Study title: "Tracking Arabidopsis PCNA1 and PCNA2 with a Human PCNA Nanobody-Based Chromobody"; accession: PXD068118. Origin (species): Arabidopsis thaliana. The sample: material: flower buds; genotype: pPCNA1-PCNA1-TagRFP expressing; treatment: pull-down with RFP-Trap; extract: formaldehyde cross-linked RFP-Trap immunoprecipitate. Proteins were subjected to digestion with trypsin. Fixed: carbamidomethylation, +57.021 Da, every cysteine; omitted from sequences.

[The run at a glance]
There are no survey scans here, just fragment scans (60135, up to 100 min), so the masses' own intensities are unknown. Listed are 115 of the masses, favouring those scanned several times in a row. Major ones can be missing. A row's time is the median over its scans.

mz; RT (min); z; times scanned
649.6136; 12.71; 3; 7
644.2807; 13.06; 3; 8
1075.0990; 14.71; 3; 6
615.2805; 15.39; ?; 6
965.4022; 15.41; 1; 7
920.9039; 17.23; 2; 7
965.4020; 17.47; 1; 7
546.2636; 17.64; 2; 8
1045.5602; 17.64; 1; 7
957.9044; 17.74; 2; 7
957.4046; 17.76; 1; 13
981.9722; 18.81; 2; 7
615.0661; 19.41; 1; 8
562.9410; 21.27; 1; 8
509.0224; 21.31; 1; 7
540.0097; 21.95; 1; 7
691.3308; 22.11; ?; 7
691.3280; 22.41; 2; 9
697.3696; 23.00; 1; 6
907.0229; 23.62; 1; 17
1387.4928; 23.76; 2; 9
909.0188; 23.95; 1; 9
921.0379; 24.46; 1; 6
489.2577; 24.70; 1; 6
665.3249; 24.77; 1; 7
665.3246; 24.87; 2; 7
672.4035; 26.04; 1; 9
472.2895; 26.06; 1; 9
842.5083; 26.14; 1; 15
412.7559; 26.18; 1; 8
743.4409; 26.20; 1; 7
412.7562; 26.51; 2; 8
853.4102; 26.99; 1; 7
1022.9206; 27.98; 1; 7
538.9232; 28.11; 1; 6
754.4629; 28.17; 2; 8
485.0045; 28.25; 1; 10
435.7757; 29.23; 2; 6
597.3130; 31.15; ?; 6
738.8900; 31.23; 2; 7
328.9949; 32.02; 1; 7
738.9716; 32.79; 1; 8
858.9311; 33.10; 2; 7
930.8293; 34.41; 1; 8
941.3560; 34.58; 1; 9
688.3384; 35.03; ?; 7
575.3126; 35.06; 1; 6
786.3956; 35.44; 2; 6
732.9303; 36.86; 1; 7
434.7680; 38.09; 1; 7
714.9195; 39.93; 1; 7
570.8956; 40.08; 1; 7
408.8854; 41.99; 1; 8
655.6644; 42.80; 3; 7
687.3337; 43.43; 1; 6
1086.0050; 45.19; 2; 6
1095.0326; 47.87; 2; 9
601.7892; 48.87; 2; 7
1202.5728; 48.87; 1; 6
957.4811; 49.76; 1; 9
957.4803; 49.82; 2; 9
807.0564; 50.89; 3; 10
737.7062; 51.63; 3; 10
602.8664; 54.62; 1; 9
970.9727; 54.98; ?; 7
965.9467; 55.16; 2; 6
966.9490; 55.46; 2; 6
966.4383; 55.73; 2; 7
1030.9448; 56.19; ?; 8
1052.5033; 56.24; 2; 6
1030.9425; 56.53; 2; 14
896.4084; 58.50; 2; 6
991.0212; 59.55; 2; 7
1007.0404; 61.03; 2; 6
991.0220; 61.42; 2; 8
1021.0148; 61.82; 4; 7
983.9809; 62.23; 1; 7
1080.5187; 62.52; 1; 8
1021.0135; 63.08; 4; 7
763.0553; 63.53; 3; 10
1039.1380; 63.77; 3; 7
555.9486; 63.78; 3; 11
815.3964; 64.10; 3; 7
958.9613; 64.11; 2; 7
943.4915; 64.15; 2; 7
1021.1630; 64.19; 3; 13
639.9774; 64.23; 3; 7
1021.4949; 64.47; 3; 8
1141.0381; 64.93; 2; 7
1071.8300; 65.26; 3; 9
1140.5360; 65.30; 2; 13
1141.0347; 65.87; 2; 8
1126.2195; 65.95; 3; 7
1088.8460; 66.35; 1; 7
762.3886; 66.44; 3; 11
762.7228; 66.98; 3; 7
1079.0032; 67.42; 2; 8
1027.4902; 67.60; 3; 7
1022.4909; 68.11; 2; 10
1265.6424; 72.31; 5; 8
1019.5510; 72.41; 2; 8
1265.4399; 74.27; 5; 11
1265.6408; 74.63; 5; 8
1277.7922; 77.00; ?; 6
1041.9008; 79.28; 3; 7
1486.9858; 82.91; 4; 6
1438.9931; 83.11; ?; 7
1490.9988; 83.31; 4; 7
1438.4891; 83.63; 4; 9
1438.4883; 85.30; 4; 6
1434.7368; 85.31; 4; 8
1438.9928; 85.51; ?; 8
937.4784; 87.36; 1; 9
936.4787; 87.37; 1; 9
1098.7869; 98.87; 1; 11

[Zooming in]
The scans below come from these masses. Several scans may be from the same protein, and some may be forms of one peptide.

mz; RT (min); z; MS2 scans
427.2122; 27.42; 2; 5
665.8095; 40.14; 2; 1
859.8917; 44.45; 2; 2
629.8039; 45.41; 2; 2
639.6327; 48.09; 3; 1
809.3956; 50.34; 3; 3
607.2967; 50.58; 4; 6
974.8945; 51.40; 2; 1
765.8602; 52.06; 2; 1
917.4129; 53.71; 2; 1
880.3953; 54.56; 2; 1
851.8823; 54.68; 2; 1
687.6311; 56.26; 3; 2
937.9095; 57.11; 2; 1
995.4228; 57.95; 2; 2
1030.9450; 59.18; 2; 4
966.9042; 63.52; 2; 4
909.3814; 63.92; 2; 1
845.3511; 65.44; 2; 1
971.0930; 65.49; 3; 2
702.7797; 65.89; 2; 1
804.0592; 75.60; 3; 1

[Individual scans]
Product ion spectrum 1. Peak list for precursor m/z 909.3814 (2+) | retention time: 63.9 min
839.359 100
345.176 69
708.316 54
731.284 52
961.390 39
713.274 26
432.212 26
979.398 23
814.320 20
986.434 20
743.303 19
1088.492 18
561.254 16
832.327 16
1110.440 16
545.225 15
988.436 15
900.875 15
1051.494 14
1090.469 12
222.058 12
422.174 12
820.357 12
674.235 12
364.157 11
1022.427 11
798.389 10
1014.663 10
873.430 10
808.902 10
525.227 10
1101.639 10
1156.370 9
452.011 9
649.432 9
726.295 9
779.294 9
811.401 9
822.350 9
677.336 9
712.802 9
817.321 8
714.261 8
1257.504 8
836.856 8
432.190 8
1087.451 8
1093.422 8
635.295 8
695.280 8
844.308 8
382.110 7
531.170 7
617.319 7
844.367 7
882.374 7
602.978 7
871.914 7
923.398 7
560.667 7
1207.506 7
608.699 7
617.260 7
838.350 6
Best hit: ADDGGDTVTFMFESPTQ, probability 99%
Fragment annotation: 345.176 = y3; 432.212 = y4; 531.170 = b6; 561.254 = y5; 708.316 = y6; 713.274 = b8-H2O; 731.284 = b8; 814.320 = b9-H2O; 822.350 = y7-NH3; 832.327 = b9; 839.359 = y7; 900.875 = precursor-NH3++; 961.390 = b10-H2O; 979.398 = b10; 986.434 = y8; 1110.440 = b11; 1257.504 = b12

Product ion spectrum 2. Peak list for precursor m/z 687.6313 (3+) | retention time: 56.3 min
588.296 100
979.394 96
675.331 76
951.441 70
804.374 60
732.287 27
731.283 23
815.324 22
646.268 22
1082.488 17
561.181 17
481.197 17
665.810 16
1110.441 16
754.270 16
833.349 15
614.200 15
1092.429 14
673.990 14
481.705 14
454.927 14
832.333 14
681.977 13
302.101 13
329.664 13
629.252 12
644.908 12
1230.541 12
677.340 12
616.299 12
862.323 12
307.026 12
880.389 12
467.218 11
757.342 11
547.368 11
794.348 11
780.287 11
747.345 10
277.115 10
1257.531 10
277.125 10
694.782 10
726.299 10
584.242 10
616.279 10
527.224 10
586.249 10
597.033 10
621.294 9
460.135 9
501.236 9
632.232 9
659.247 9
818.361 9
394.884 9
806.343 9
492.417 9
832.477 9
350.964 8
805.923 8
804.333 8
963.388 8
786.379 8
Against scan 1, the neutral mass is about 243.12 Da heavier. Recurring here: that scan's b8, b9, b10, b11 and b12. Moved by the same mass: scan 1's y3 to 588.296 (y5 here), y4 to 675.331 (y6 here), y5 to 804.374 (y7 here), y6 to 951.441 (y8 here), y7 to 1082.488 (y9 here).
Best hit: ADDGGDTVTFMFESPTQDK, probability 90%
Fragment annotation: 302.101 = b3; 467.218 = y8-H2O++; 588.296 = y5; 614.200 = b7-H2O; 665.810 = y11++; 675.331 = y6; 731.283 = b8; 757.342 = y13-NH3++; 804.333 = a9; 804.374 = y7; 832.333 = b9; 880.389 = y16++; 951.441 = y8; 979.394 = b10; 1082.488 = y9; 1092.429 = b11-H2O; 1110.441 = b11; 1257.531 = b12

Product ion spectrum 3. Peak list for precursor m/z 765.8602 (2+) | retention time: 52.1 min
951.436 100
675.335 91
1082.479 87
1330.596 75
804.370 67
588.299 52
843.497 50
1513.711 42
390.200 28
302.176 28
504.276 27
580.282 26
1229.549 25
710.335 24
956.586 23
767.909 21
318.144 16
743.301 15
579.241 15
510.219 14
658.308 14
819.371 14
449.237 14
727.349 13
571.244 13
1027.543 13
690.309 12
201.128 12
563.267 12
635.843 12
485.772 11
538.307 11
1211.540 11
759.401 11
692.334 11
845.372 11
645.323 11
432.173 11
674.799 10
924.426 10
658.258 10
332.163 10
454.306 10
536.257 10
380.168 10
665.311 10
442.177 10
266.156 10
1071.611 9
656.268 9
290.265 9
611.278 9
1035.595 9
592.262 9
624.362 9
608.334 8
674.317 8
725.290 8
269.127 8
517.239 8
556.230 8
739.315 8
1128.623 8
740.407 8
Compared with scan 2, this peptide measures about 530.17 Da lighter. Shared peaks include scan 2's y5, y6, y7, y8 and y9. Shifted by that mass: scan 2's b10 to 449.237 (b4 here), b11 to 580.282 (b5 here), b12 to 727.349 (b6 here).
Best hit: TVTFMFESPTQDK, probability 99%
Fragment annotation: 302.176 = b3; 390.200 = y3; 449.237 = b4; 580.282 = b5; 588.299 = y5; 658.308 = y6-NH3; 675.335 = y6; 727.349 = b6; 804.370 = y7; 951.436 = y8; 1082.479 = y9; 1211.540 = y10-H2O; 1229.549 = y10; 1330.596 = y11

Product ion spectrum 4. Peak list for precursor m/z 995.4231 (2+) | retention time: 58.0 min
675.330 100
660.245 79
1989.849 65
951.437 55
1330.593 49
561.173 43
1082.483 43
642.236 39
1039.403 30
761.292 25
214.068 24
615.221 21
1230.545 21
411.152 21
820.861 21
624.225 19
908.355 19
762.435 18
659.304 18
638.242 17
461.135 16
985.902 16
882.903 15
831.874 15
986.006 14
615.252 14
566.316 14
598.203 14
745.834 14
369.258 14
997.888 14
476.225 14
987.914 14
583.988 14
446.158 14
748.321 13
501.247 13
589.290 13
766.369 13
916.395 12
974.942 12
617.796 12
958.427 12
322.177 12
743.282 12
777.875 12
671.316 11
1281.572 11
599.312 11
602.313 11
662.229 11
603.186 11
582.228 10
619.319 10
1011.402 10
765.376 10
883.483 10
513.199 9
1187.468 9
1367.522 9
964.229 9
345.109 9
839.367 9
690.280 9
Relative to scan 2, the neutral mass is about 71.04 Da lighter. Shared peaks include that scan's y6, y8 and y9. Moved by the same mass: scan 2's b8 to 660.245 (b7 here), b9 to 761.292 (b8 here), b10 to 908.355 (b9 here), b11 to 1039.403 (b10 here).
Best hit: DDGGDTVTFMFESPTQDK, probability 90%
Fragment annotation: 345.109 = b4; 561.173 = b6; 642.236 = b7-H2O; 660.245 = b7; 675.330 = y6; 743.282 = b8-H2O; 761.292 = b8; 908.355 = b9; 951.437 = y8; 1011.402 = a10; 1039.403 = b10; 1082.483 = y9; 1330.593 = y11

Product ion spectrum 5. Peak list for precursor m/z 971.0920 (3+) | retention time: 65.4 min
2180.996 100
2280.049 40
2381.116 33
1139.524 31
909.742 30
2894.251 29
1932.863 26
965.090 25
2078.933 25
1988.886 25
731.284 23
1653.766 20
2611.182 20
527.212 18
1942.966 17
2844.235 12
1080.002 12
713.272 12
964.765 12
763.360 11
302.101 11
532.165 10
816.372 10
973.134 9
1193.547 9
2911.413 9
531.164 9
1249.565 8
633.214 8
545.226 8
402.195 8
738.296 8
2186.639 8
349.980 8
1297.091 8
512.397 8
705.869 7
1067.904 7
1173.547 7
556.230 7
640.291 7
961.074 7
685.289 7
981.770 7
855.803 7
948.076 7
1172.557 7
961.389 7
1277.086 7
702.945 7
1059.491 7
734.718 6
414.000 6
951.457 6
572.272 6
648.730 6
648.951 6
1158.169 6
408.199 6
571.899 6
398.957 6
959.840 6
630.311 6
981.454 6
Compared with scan 2, this peptide measures about 850.38 Da heavier. The peaks in common include scan 2's b3 and b8. Moved by the same mass: scan 2's y9 to 1932.863 (y16 here).
Best hit: ADDGGDTVTFMFESPTQDKIADFEM[Oxidation]K, probability 90%
Fragment annotation: 302.101 = b3; 531.164 = b6; 685.289 = y5; 713.272 = b8-H2O; 731.284 = b8; 763.360 = y13++; 961.389 = b10-H2O; 965.090 = precursor-H2O+++; 1277.086 = y22++; 1297.091 = y23-NH3++; 1932.863 = y16; 2180.996 = y18; 2280.049 = y19; 2381.116 = y20

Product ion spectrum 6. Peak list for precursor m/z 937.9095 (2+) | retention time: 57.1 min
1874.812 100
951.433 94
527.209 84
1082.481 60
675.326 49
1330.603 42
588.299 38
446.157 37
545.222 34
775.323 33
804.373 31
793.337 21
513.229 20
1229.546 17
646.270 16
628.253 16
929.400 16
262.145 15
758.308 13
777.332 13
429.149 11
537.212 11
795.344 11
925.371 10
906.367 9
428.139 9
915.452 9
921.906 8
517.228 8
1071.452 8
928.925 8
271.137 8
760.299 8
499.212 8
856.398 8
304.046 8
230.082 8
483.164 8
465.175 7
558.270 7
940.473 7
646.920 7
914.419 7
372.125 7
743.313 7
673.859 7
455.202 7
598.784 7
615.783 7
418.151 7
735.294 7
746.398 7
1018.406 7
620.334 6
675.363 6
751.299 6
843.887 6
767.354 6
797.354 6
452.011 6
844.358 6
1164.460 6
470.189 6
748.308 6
Relative to scan 4, the neutral mass is about 115.03 Da lighter. The peaks in common include that scan's y6, y8, y9 and y11. Shifted by that mass: scan 4's b6 to 446.157 (b5 here), b7 to 545.222 (b6 here), b8 to 646.270 (b7 here), b9 to 793.337 (b8 here).
Best hit: DGGDTVTFMFESPTQDK, probability 99%
Fragment annotation: 262.145 = y2; 428.139 = b5-H2O; 446.157 = b5; 517.228 = a6; 527.209 = b6-H2O; 545.222 = b6; 588.299 = y5; 628.253 = b7-H2O; 646.270 = b7; 675.326 = y6; 775.323 = b8-H2O; 793.337 = b8; 804.373 = y7; 906.367 = b9-H2O; 929.400 = precursor-NH3++; 951.433 = y8; 1071.452 = b10; 1082.481 = y9; 1229.546 = y10; 1330.603 = y11; 1874.812 = precursor

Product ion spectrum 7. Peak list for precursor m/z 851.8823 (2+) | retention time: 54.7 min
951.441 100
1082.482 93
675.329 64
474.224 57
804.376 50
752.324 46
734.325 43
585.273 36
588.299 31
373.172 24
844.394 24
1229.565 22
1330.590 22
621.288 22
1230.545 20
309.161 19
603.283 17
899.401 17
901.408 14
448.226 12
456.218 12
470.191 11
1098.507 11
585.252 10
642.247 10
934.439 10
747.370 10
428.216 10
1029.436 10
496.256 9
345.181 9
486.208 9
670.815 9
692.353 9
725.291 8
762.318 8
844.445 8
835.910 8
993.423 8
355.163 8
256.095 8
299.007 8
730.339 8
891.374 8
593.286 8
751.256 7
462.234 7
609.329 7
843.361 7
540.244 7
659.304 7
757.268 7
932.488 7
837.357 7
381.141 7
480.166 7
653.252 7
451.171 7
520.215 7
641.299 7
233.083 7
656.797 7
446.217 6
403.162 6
Relative to scan 3, this peptide measures about 172.04 Da heavier. Shared peaks include scan 3's y5, y6, y7, y8, y9, y10 and y11. Shifted by that mass: that scan's b3 to 474.224 (b5 here), b4 to 621.288 (b6 here), b5 to 752.324 (b7 here), b6 to 899.401 (b8 here).
Best hit: GDTVTFMFESPTQDK, probability 99%
Fragment annotation: 256.095 = b3-H2O; 355.163 = b4-H2O; 373.172 = b4; 456.218 = b5-H2O; 474.224 = b5; 588.299 = y5; 603.283 = b6-H2O; 621.288 = b6; 656.797 = y11-H2O++; 675.329 = y6; 734.325 = b7-H2O; 752.324 = b7; 804.376 = y7; 843.361 = precursor-NH3++; 899.401 = b8; 951.441 = y8; 1082.482 = y9; 1229.565 = y10; 1330.590 = y11

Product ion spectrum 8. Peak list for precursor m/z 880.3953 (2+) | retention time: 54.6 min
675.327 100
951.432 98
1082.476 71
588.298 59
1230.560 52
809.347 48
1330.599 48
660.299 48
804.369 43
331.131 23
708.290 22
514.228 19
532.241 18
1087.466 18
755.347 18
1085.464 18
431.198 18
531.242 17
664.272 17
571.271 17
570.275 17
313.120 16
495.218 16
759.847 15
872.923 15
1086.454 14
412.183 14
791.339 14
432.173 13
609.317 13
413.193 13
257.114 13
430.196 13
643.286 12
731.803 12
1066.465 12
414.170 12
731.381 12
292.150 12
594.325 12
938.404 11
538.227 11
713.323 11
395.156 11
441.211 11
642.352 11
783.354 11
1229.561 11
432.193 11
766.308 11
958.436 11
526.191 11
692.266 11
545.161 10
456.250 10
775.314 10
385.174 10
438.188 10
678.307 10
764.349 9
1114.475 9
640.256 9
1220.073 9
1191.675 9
Compared with scan 7, this peptide measures about 57.03 Da heavier. Recurring here: that scan's y5, y6, y7, y8, y9, y10 and y11. Shifted by that mass: scan 7's b4 to 430.196 (b5 here), b5 to 531.242 (b6 here), b6 to 678.307 (b7 here), b7 to 809.347 (b8 here).
Best hit: GGDTVTFMFESPTQDK, probability 99%
Fragment annotation: 313.120 = b4-H2O; 331.131 = b4; 412.183 = b5-H2O; 430.196 = b5; 531.242 = b6; 571.271 = y5-NH3; 588.298 = y5; 660.299 = b7-H2O; 675.327 = y6; 678.307 = b7; 791.339 = b8-H2O; 804.369 = y7; 809.347 = b8; 938.404 = b9-H2O; 951.432 = y8; 1082.476 = y9; 1085.464 = b10; 1229.561 = y10; 1330.599 = y11

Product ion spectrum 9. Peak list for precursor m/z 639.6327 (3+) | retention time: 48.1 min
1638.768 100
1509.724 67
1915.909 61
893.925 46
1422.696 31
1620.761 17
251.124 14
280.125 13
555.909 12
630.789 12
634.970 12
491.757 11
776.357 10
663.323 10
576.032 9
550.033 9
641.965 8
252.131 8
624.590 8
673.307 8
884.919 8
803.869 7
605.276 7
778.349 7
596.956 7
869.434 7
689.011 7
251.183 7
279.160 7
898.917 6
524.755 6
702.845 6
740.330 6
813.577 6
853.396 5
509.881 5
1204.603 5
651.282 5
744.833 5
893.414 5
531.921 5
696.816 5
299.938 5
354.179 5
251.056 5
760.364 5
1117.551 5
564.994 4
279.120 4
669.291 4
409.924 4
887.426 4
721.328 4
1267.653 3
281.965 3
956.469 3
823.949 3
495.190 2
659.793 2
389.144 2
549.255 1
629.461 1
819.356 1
Best hit: MFESPTQDKIADFEMK, probability 99%
Fragment annotation: 251.124 = a2; 279.120 = b2; 495.190 = b4; 651.282 = y5-H2O; 663.323 = y11++; 669.291 = y5; 673.307 = b12-H2O++; 702.845 = y12-H2O++; 740.330 = y6; 893.414 = y15++; 1422.696 = y12; 1509.724 = y13; 1620.761 = y14-H2O; 1638.768 = y14

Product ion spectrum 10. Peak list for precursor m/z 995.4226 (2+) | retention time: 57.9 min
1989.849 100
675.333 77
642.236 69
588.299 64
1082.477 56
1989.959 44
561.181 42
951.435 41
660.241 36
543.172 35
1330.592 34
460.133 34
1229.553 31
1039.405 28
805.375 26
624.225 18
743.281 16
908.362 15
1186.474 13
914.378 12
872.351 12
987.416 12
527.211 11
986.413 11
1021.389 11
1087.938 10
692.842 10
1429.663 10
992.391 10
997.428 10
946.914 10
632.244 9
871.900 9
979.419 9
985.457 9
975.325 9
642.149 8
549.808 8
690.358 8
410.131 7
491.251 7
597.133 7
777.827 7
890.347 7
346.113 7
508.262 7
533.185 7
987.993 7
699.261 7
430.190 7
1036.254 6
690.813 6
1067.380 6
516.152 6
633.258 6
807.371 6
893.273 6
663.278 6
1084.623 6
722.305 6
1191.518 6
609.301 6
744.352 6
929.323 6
The same precursor as scan 4 and at about the same time. The peaks in common include scan 4's b6, b7, b9, b10, y6, y8, y9 and y11.
Best hit: DDGGDTVTFMFESPTQDK, probability 99%
Fragment annotation: 460.133 = b5; 491.251 = y4; 533.185 = a6; 543.172 = b6-H2O; 561.181 = b6; 588.299 = y5; 642.236 = b7-H2O; 660.241 = b7; 675.333 = y6; 743.281 = b8-H2O; 890.347 = b9-H2O; 908.362 = b9; 951.435 = y8; 986.413 = precursor-H2O++; 1021.389 = b10-H2O; 1039.405 = b10; 1082.477 = y9; 1186.474 = b11; 1229.553 = y10; 1330.592 = y11; 1429.663 = y12; 1989.849 = precursor

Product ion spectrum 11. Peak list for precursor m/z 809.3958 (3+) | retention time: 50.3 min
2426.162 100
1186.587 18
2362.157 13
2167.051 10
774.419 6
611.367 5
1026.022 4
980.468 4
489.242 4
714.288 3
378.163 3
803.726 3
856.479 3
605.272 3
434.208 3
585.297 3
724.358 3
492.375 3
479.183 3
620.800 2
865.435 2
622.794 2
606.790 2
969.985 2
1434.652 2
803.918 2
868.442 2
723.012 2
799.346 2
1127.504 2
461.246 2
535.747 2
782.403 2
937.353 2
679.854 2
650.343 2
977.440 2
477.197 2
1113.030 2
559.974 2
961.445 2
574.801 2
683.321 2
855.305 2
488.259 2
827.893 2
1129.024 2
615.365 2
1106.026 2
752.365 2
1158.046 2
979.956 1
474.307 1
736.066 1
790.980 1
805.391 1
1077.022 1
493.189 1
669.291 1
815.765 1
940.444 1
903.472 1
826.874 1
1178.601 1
Best hit: LM[Oxidation]DIDSEHLGIPDAEYHSIVR, probability 99%
Fragment annotation: 461.246 = a4; 474.307 = y4; 479.183 = internal-DAEY; 489.242 = b4; 535.747 = b9++; 611.367 = y5; 620.800 = b11++; 650.343 = y11++; 774.419 = y6; 803.726 = precursor-NH3+++; 803.918 = y14++; 826.874 = b15++; 868.442 = y15++; 903.472 = y7; 1026.022 = y18++; 1127.504 = b10; 1186.587 = y10; 1434.652 = b13-H2O; 2426.162 = precursor

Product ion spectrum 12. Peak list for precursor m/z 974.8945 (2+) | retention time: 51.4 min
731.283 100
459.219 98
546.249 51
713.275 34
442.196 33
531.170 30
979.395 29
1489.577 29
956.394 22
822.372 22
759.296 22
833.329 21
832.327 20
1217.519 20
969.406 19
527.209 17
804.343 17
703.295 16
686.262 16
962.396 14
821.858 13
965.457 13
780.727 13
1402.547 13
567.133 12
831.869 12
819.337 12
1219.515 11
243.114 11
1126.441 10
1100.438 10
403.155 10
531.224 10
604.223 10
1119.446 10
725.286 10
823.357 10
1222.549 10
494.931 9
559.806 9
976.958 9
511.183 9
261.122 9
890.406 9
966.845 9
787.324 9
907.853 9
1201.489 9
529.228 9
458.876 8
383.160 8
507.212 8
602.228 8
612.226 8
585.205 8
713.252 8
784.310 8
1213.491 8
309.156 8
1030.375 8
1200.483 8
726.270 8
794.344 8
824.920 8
Compared with scan 2, the neutral mass is about 112.10 Da lighter. Shared peaks include that scan's b8, b9 and b10.
Best hit: ADDGGDTVTFM[Oxidation]FESPTQD, probability 90%
Fragment annotation: 442.196 = y4-H2O; 511.183 = internal-M[Oxidation]FES; 529.228 = y5-H2O; 531.170 = b6; 713.275 = b8-H2O; 731.283 = b8; 823.357 = y7; 832.327 = b9; 833.329 = b9 13C; 979.395 = b10; 1100.438 = y9-NH3; 1126.441 = b11; 1200.483 = y10-H2O; 1201.489 = y10-NH3; 1402.547 = b13; 1489.577 = b14

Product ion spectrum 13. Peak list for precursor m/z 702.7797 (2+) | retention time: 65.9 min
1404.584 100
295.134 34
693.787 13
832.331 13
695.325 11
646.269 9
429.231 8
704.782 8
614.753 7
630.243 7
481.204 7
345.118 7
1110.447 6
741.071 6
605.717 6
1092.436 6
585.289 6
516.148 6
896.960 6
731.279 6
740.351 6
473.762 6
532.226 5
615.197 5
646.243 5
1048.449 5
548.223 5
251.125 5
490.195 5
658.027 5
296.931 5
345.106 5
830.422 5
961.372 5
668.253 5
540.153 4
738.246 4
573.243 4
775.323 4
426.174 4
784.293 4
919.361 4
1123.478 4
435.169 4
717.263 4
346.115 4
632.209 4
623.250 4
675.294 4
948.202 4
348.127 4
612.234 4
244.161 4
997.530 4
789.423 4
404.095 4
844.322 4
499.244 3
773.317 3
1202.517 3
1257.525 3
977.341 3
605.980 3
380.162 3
Against scan 1, the neutral mass is about 413.20 Da lighter. The peaks in common include that scan's b8, b9, b11 and b12. Shifted by that mass: that scan's y8 to 573.243 (y4 here).
Best hit: ADDGGDTVTFMFE, probability 99%
Fragment annotation: 295.134 = y2; 345.106 = internal-DDGG; 426.174 = y3; 573.243 = y4; 632.209 = b7; 693.787 = precursor-H2O++; 731.279 = b8; 832.331 = b9; 961.372 = b10-H2O; 1092.436 = b11-H2O; 1110.447 = b11; 1257.525 = b12

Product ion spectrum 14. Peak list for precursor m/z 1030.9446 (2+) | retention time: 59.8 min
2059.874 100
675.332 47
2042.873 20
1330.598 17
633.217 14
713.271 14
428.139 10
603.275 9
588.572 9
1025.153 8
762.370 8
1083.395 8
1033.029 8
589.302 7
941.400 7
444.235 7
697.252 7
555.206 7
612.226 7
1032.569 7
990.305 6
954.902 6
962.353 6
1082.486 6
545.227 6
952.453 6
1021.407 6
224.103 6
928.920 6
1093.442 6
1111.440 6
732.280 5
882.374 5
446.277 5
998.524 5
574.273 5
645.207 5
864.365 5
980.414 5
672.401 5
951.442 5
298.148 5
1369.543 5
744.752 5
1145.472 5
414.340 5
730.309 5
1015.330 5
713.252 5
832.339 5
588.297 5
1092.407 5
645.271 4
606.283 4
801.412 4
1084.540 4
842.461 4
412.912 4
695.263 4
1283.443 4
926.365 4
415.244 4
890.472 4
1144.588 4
The same neutral mass as scan 2, at another charge, but 4 min later. Recurring here: scan 2's b9, y5, y6, y8 and y9.
Best hit: ADDGGDTVTFMFESPTQDK, probability 90%
Fragment annotation: 588.297 = y5; 675.332 = y6; 713.271 = b8-H2O; 832.339 = b9; 951.442 = y8; 952.453 = y8 13C; 1082.486 = y9; 1330.598 = y11

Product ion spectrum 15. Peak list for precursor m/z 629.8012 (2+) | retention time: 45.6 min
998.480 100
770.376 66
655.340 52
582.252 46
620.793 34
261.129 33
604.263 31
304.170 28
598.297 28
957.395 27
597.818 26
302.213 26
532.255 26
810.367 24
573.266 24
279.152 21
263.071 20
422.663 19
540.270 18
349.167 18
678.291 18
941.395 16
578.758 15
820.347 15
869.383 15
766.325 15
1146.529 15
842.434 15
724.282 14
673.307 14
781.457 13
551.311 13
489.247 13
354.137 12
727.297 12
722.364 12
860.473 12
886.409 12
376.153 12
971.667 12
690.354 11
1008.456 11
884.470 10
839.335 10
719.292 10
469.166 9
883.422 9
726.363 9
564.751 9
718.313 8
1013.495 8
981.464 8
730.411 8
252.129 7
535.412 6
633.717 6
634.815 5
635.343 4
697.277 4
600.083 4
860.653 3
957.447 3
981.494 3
Best hit: LM[Oxidation]DIDSEHLGI, probability 99%
Fragment annotation: 261.129 = b2; 302.213 = y3; 376.153 = b3; 489.247 = b4; 540.270 = b5-CH4SO; 573.266 = y10++; 604.263 = b5; 620.793 = precursor-H2O++; 655.340 = y6; 770.376 = y7; 820.347 = b7; 957.395 = b8; 998.480 = y9

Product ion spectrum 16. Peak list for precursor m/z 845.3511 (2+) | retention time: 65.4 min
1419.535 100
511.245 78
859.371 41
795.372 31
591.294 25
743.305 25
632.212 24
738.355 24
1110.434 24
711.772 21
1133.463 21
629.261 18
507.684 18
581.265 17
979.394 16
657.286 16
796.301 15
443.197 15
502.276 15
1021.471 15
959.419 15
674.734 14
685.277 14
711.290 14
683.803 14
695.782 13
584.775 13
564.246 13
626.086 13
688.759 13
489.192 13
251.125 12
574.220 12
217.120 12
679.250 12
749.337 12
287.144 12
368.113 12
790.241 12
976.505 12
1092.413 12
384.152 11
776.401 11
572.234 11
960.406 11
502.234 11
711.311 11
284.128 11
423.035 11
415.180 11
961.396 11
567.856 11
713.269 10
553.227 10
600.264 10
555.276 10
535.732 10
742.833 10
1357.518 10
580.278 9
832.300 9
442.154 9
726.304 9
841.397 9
Compared with scan 1, this peptide measures about 128.06 Da lighter. Recurring here: scan 1's b10 and b11. Shifted by that mass: scan 1's y3 to 217.120 (y2 here), y7 to 711.311 (y6 here).
Best hit: ADDGGDTVTFMFESPT, probability 80%; else another sequence or form, probability 20%
Fragment annotation: 217.120 = y2; 415.180 = y4-H2O; 632.212 = b7; 711.311 = y6; 713.269 = b8-H2O; 959.419 = y8; 961.396 = b10-H2O; 979.394 = b10; 1092.413 = b11-H2O; 1110.434 = b11

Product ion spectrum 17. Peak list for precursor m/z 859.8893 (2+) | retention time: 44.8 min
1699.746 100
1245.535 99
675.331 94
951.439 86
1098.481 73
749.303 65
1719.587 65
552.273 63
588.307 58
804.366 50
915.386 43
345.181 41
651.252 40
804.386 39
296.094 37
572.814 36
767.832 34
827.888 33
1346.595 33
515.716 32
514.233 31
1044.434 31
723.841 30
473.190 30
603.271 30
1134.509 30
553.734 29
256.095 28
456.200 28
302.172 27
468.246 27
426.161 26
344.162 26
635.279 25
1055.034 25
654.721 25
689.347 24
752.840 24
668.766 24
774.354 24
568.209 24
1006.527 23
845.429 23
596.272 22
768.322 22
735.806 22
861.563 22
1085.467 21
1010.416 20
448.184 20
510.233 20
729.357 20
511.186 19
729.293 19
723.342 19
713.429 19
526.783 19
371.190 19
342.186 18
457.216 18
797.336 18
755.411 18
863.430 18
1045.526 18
Relative to scan 7, the neutral mass is about 16.01 Da heavier. The peaks in common include scan 7's y5, y6, y7 and y8. Shifted by that mass: that scan's b7 to 768.322, y9 to 1098.481, y11 to 1346.595.
Best hit: GDTVTFM[Oxidation]FESPTQDK, probability 99%
Fragment annotation: 256.095 = b3-H2O; 302.172 = internal-TVT; 456.200 = b5-H2O; 511.186 = internal-M[Oxidation]FES; 588.307 = y5; 603.271 = b6-H2O; 675.331 = y6; 723.342 = y12++; 723.841 = y12++ 13C; 768.322 = b7; 804.366 = y7; 827.888 = precursor-CH4SO++; 915.386 = b8; 951.439 = y8; 1044.434 = b9; 1098.481 = y9; 1245.535 = y10; 1346.595 = y11

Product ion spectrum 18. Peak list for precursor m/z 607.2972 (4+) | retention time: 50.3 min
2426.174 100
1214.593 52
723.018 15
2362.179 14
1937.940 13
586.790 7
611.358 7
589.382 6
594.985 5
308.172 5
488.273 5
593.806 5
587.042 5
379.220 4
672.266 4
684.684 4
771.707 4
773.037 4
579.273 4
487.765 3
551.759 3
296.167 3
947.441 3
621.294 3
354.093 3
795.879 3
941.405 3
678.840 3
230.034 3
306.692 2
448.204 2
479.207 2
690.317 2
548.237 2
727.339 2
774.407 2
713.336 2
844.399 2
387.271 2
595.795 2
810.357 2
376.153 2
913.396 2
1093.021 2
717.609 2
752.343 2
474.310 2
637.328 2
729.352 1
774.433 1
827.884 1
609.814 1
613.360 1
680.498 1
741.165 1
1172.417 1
The same neutral mass as scan 11, in a different charge state and at about the same time. The peaks in common include that scan's y4, y5 and y6.
Best hit: LM[Oxidation]DIDSEHLGIPDAEYHSIVR, probability 90%
Fragment annotation: 376.153 = b3; 387.271 = y3; 474.310 = y4; 479.207 = b8++; 487.765 = y8++; 593.806 = y10++; 611.358 = y5; 678.840 = y12++; 771.707 = y20+++; 774.433 = y6; 1937.940 = y17; 2426.174 = precursor

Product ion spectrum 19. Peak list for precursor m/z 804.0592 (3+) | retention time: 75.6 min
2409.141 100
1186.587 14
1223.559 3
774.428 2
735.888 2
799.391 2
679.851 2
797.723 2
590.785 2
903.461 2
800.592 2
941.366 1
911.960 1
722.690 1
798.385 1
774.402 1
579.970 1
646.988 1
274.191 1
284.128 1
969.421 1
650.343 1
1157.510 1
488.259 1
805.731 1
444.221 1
Relative to scan 11, this peptide measures about 16.01 Da lighter. Shared peaks include that scan's y6, y7, y10 and y11++.
Best hit: LMDIDSEHLGIPDAEYHSIVR, probability 90%
Fragment annotation: 274.191 = y2; 650.343 = y11++; 722.690 = y19+++; 774.428 = y6; 798.385 = precursor-NH3+++; 903.461 = y7; 911.960 = y16++; 1186.587 = y10

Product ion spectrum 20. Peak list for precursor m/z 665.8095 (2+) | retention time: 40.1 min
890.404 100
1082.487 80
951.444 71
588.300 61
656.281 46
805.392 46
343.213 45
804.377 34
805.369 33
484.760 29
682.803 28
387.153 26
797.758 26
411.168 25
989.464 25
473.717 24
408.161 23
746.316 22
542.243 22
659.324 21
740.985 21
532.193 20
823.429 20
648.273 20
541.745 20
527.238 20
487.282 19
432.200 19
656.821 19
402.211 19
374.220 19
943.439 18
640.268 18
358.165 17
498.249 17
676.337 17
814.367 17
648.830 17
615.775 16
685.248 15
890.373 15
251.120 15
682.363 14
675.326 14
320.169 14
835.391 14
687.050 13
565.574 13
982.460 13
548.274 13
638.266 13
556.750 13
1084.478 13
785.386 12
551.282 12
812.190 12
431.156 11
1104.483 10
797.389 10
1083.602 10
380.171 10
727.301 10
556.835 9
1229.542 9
Against scan 3, the neutral mass is about 200.10 Da lighter. The peaks in common include scan 3's y5, y6, y7, y8, y9 and y10. Shifted by that mass: scan 3's b5 to 380.171 (b3 here), b6 to 527.238 (b4 here).
Best hit: TFMFESPTQDK, probability 99%
Fragment annotation: 380.171 = b3; 408.161 = internal-MFE; 527.238 = b4; 541.745 = y9++; 542.243 = y9++ 13C; 588.300 = y5; 638.266 = b5-H2O; 656.281 = b5; 675.326 = y6; 804.377 = y7; 951.444 = y8; 1082.487 = y9; 1229.542 = y10

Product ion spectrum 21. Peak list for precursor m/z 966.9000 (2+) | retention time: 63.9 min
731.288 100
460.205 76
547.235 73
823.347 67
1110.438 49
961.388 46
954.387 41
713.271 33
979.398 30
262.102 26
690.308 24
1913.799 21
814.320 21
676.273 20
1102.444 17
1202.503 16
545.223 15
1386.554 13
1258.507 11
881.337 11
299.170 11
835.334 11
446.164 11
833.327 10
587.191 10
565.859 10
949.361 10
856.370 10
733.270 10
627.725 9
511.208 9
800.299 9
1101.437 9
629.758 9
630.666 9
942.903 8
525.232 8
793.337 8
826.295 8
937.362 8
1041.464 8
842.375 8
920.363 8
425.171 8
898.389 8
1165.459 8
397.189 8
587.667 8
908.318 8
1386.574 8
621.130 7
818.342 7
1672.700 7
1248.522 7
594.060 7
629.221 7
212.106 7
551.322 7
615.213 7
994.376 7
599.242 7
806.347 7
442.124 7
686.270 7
Compared with scan 12, the neutral mass is about 15.99 Da lighter. Recurring here: that scan's b8, b10 and y7. Moved by the same mass: that scan's b11 to 1110.438, b13 to 1386.554.
Best hit: ADDGGDTVTFMFESPTQD, probability 90%
Fragment annotation: 262.102 = y2; 460.205 = y4; 547.235 = y5; 676.273 = y6; 713.271 = b8-H2O; 731.288 = b8; 814.320 = b9-H2O; 823.347 = y7; 937.362 = y8-NH3; 954.387 = y8; 961.388 = b10-H2O; 979.398 = b10; 1110.438 = b11; 1202.503 = y10; 1386.554 = b13

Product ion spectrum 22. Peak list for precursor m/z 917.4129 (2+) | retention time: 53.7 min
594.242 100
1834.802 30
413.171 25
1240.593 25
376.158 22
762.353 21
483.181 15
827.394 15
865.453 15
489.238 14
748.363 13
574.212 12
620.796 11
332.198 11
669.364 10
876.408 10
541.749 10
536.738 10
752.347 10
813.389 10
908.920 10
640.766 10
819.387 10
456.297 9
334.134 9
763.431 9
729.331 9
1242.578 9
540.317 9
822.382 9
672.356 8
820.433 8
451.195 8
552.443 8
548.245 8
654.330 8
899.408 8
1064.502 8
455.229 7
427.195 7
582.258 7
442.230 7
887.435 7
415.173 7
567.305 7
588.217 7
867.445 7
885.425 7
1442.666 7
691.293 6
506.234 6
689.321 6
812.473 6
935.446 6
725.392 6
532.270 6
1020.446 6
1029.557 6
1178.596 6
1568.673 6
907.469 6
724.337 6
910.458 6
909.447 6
Relative to scan 11, the neutral mass is about 592.35 Da lighter. Recurring here: scan 11's b4 and b11++. Moved by the same mass: scan 11's y10 to 594.242 (y5 here).
Best hit: LM[Oxidation]DIDSEHLGIPDAEY, probability 55%; else another sequence or form, probability 45%
Fragment annotation: 376.158 = b3; 489.238 = b4; 594.242 = y5; 620.796 = b11++; 689.321 = y6-H2O; 691.293 = b6; 762.353 = b14++; 1240.593 = b11

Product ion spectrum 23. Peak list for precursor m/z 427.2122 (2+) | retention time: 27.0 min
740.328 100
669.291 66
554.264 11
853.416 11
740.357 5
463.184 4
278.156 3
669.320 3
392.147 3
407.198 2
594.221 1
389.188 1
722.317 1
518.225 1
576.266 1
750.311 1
Best hit: IADFEMK, probability 99%
Fragment annotation: 278.156 = y2; 389.188 = y3-H2O; 392.147 = internal-DFE; 407.198 = y3; 463.184 = internal-ADFE; 554.264 = y4; 576.266 = b5; 669.291 = y5; 722.317 = y6-H2O; 740.328 = y6; 853.416 = precursor

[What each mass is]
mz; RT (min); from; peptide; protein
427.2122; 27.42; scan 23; IADFEMK; PCNA (or a close relative)
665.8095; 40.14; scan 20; TFMFESPTQDK; PCNA (or a close relative)
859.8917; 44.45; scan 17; GDTVTFM[Oxidation]FESPTQDK; PCNA
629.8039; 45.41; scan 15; LM[Oxidation]DIDSEHLGI; PCNA (or a close relative)
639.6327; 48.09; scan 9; MFESPTQDKIADFEMK; PCNA (or a close relative)
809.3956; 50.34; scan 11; LM[Oxidation]DIDSEHLGIPDAEYHSIVR; PCNA (or a close relative)
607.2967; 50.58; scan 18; LM[Oxidation]DIDSEHLGIPDAEYHSIVR; PCNA (or a close relative)
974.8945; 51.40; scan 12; ADDGGDTVTFM[Oxidation]FESPTQD; PCNA
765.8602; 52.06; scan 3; TVTFMFESPTQDK; PCNA (or a close relative)
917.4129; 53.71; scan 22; LM[Oxidation]DIDSEHLGIPDAEY (uncertain); PCNA (or a close relative), if the peptide is right
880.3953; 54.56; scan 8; GGDTVTFMFESPTQDK; PCNA
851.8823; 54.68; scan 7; GDTVTFMFESPTQDK; PCNA
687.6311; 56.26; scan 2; ADDGGDTVTFMFESPTQDK; PCNA
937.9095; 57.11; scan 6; DGGDTVTFMFESPTQDK; PCNA
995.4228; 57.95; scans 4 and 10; DDGGDTVTFMFESPTQDK; PCNA
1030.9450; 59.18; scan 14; ADDGGDTVTFMFESPTQDK; PCNA
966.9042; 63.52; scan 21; ADDGGDTVTFMFESPTQD; PCNA
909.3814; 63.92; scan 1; ADDGGDTVTFMFESPTQ; PCNA
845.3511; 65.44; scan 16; ADDGGDTVTFMFESPT (uncertain); PCNA, if the peptide is right
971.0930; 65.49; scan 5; ADDGGDTVTFMFESPTQDKIADFEM[Oxidation]K; PCNA
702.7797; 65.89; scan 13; ADDGGDTVTFMFE; PCNA
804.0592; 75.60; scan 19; LMDIDSEHLGIPDAEYHSIVR; PCNA (or a close relative)

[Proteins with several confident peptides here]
- Scans 1, 2, 3, 4, 5, 6, 7, 8, 9, 10, 11, 12, 13, 14, 15, 17, 18, 19, 20, 21 and 23: 15 peptides of Proliferating cellular nuclear antigen 1 (PCNA, Q9M7Q7). These scans cover residues 92-138 of its 263 residues. 6 of the peptides could also come from a close relative. Scans 16 and 22 may belong here too.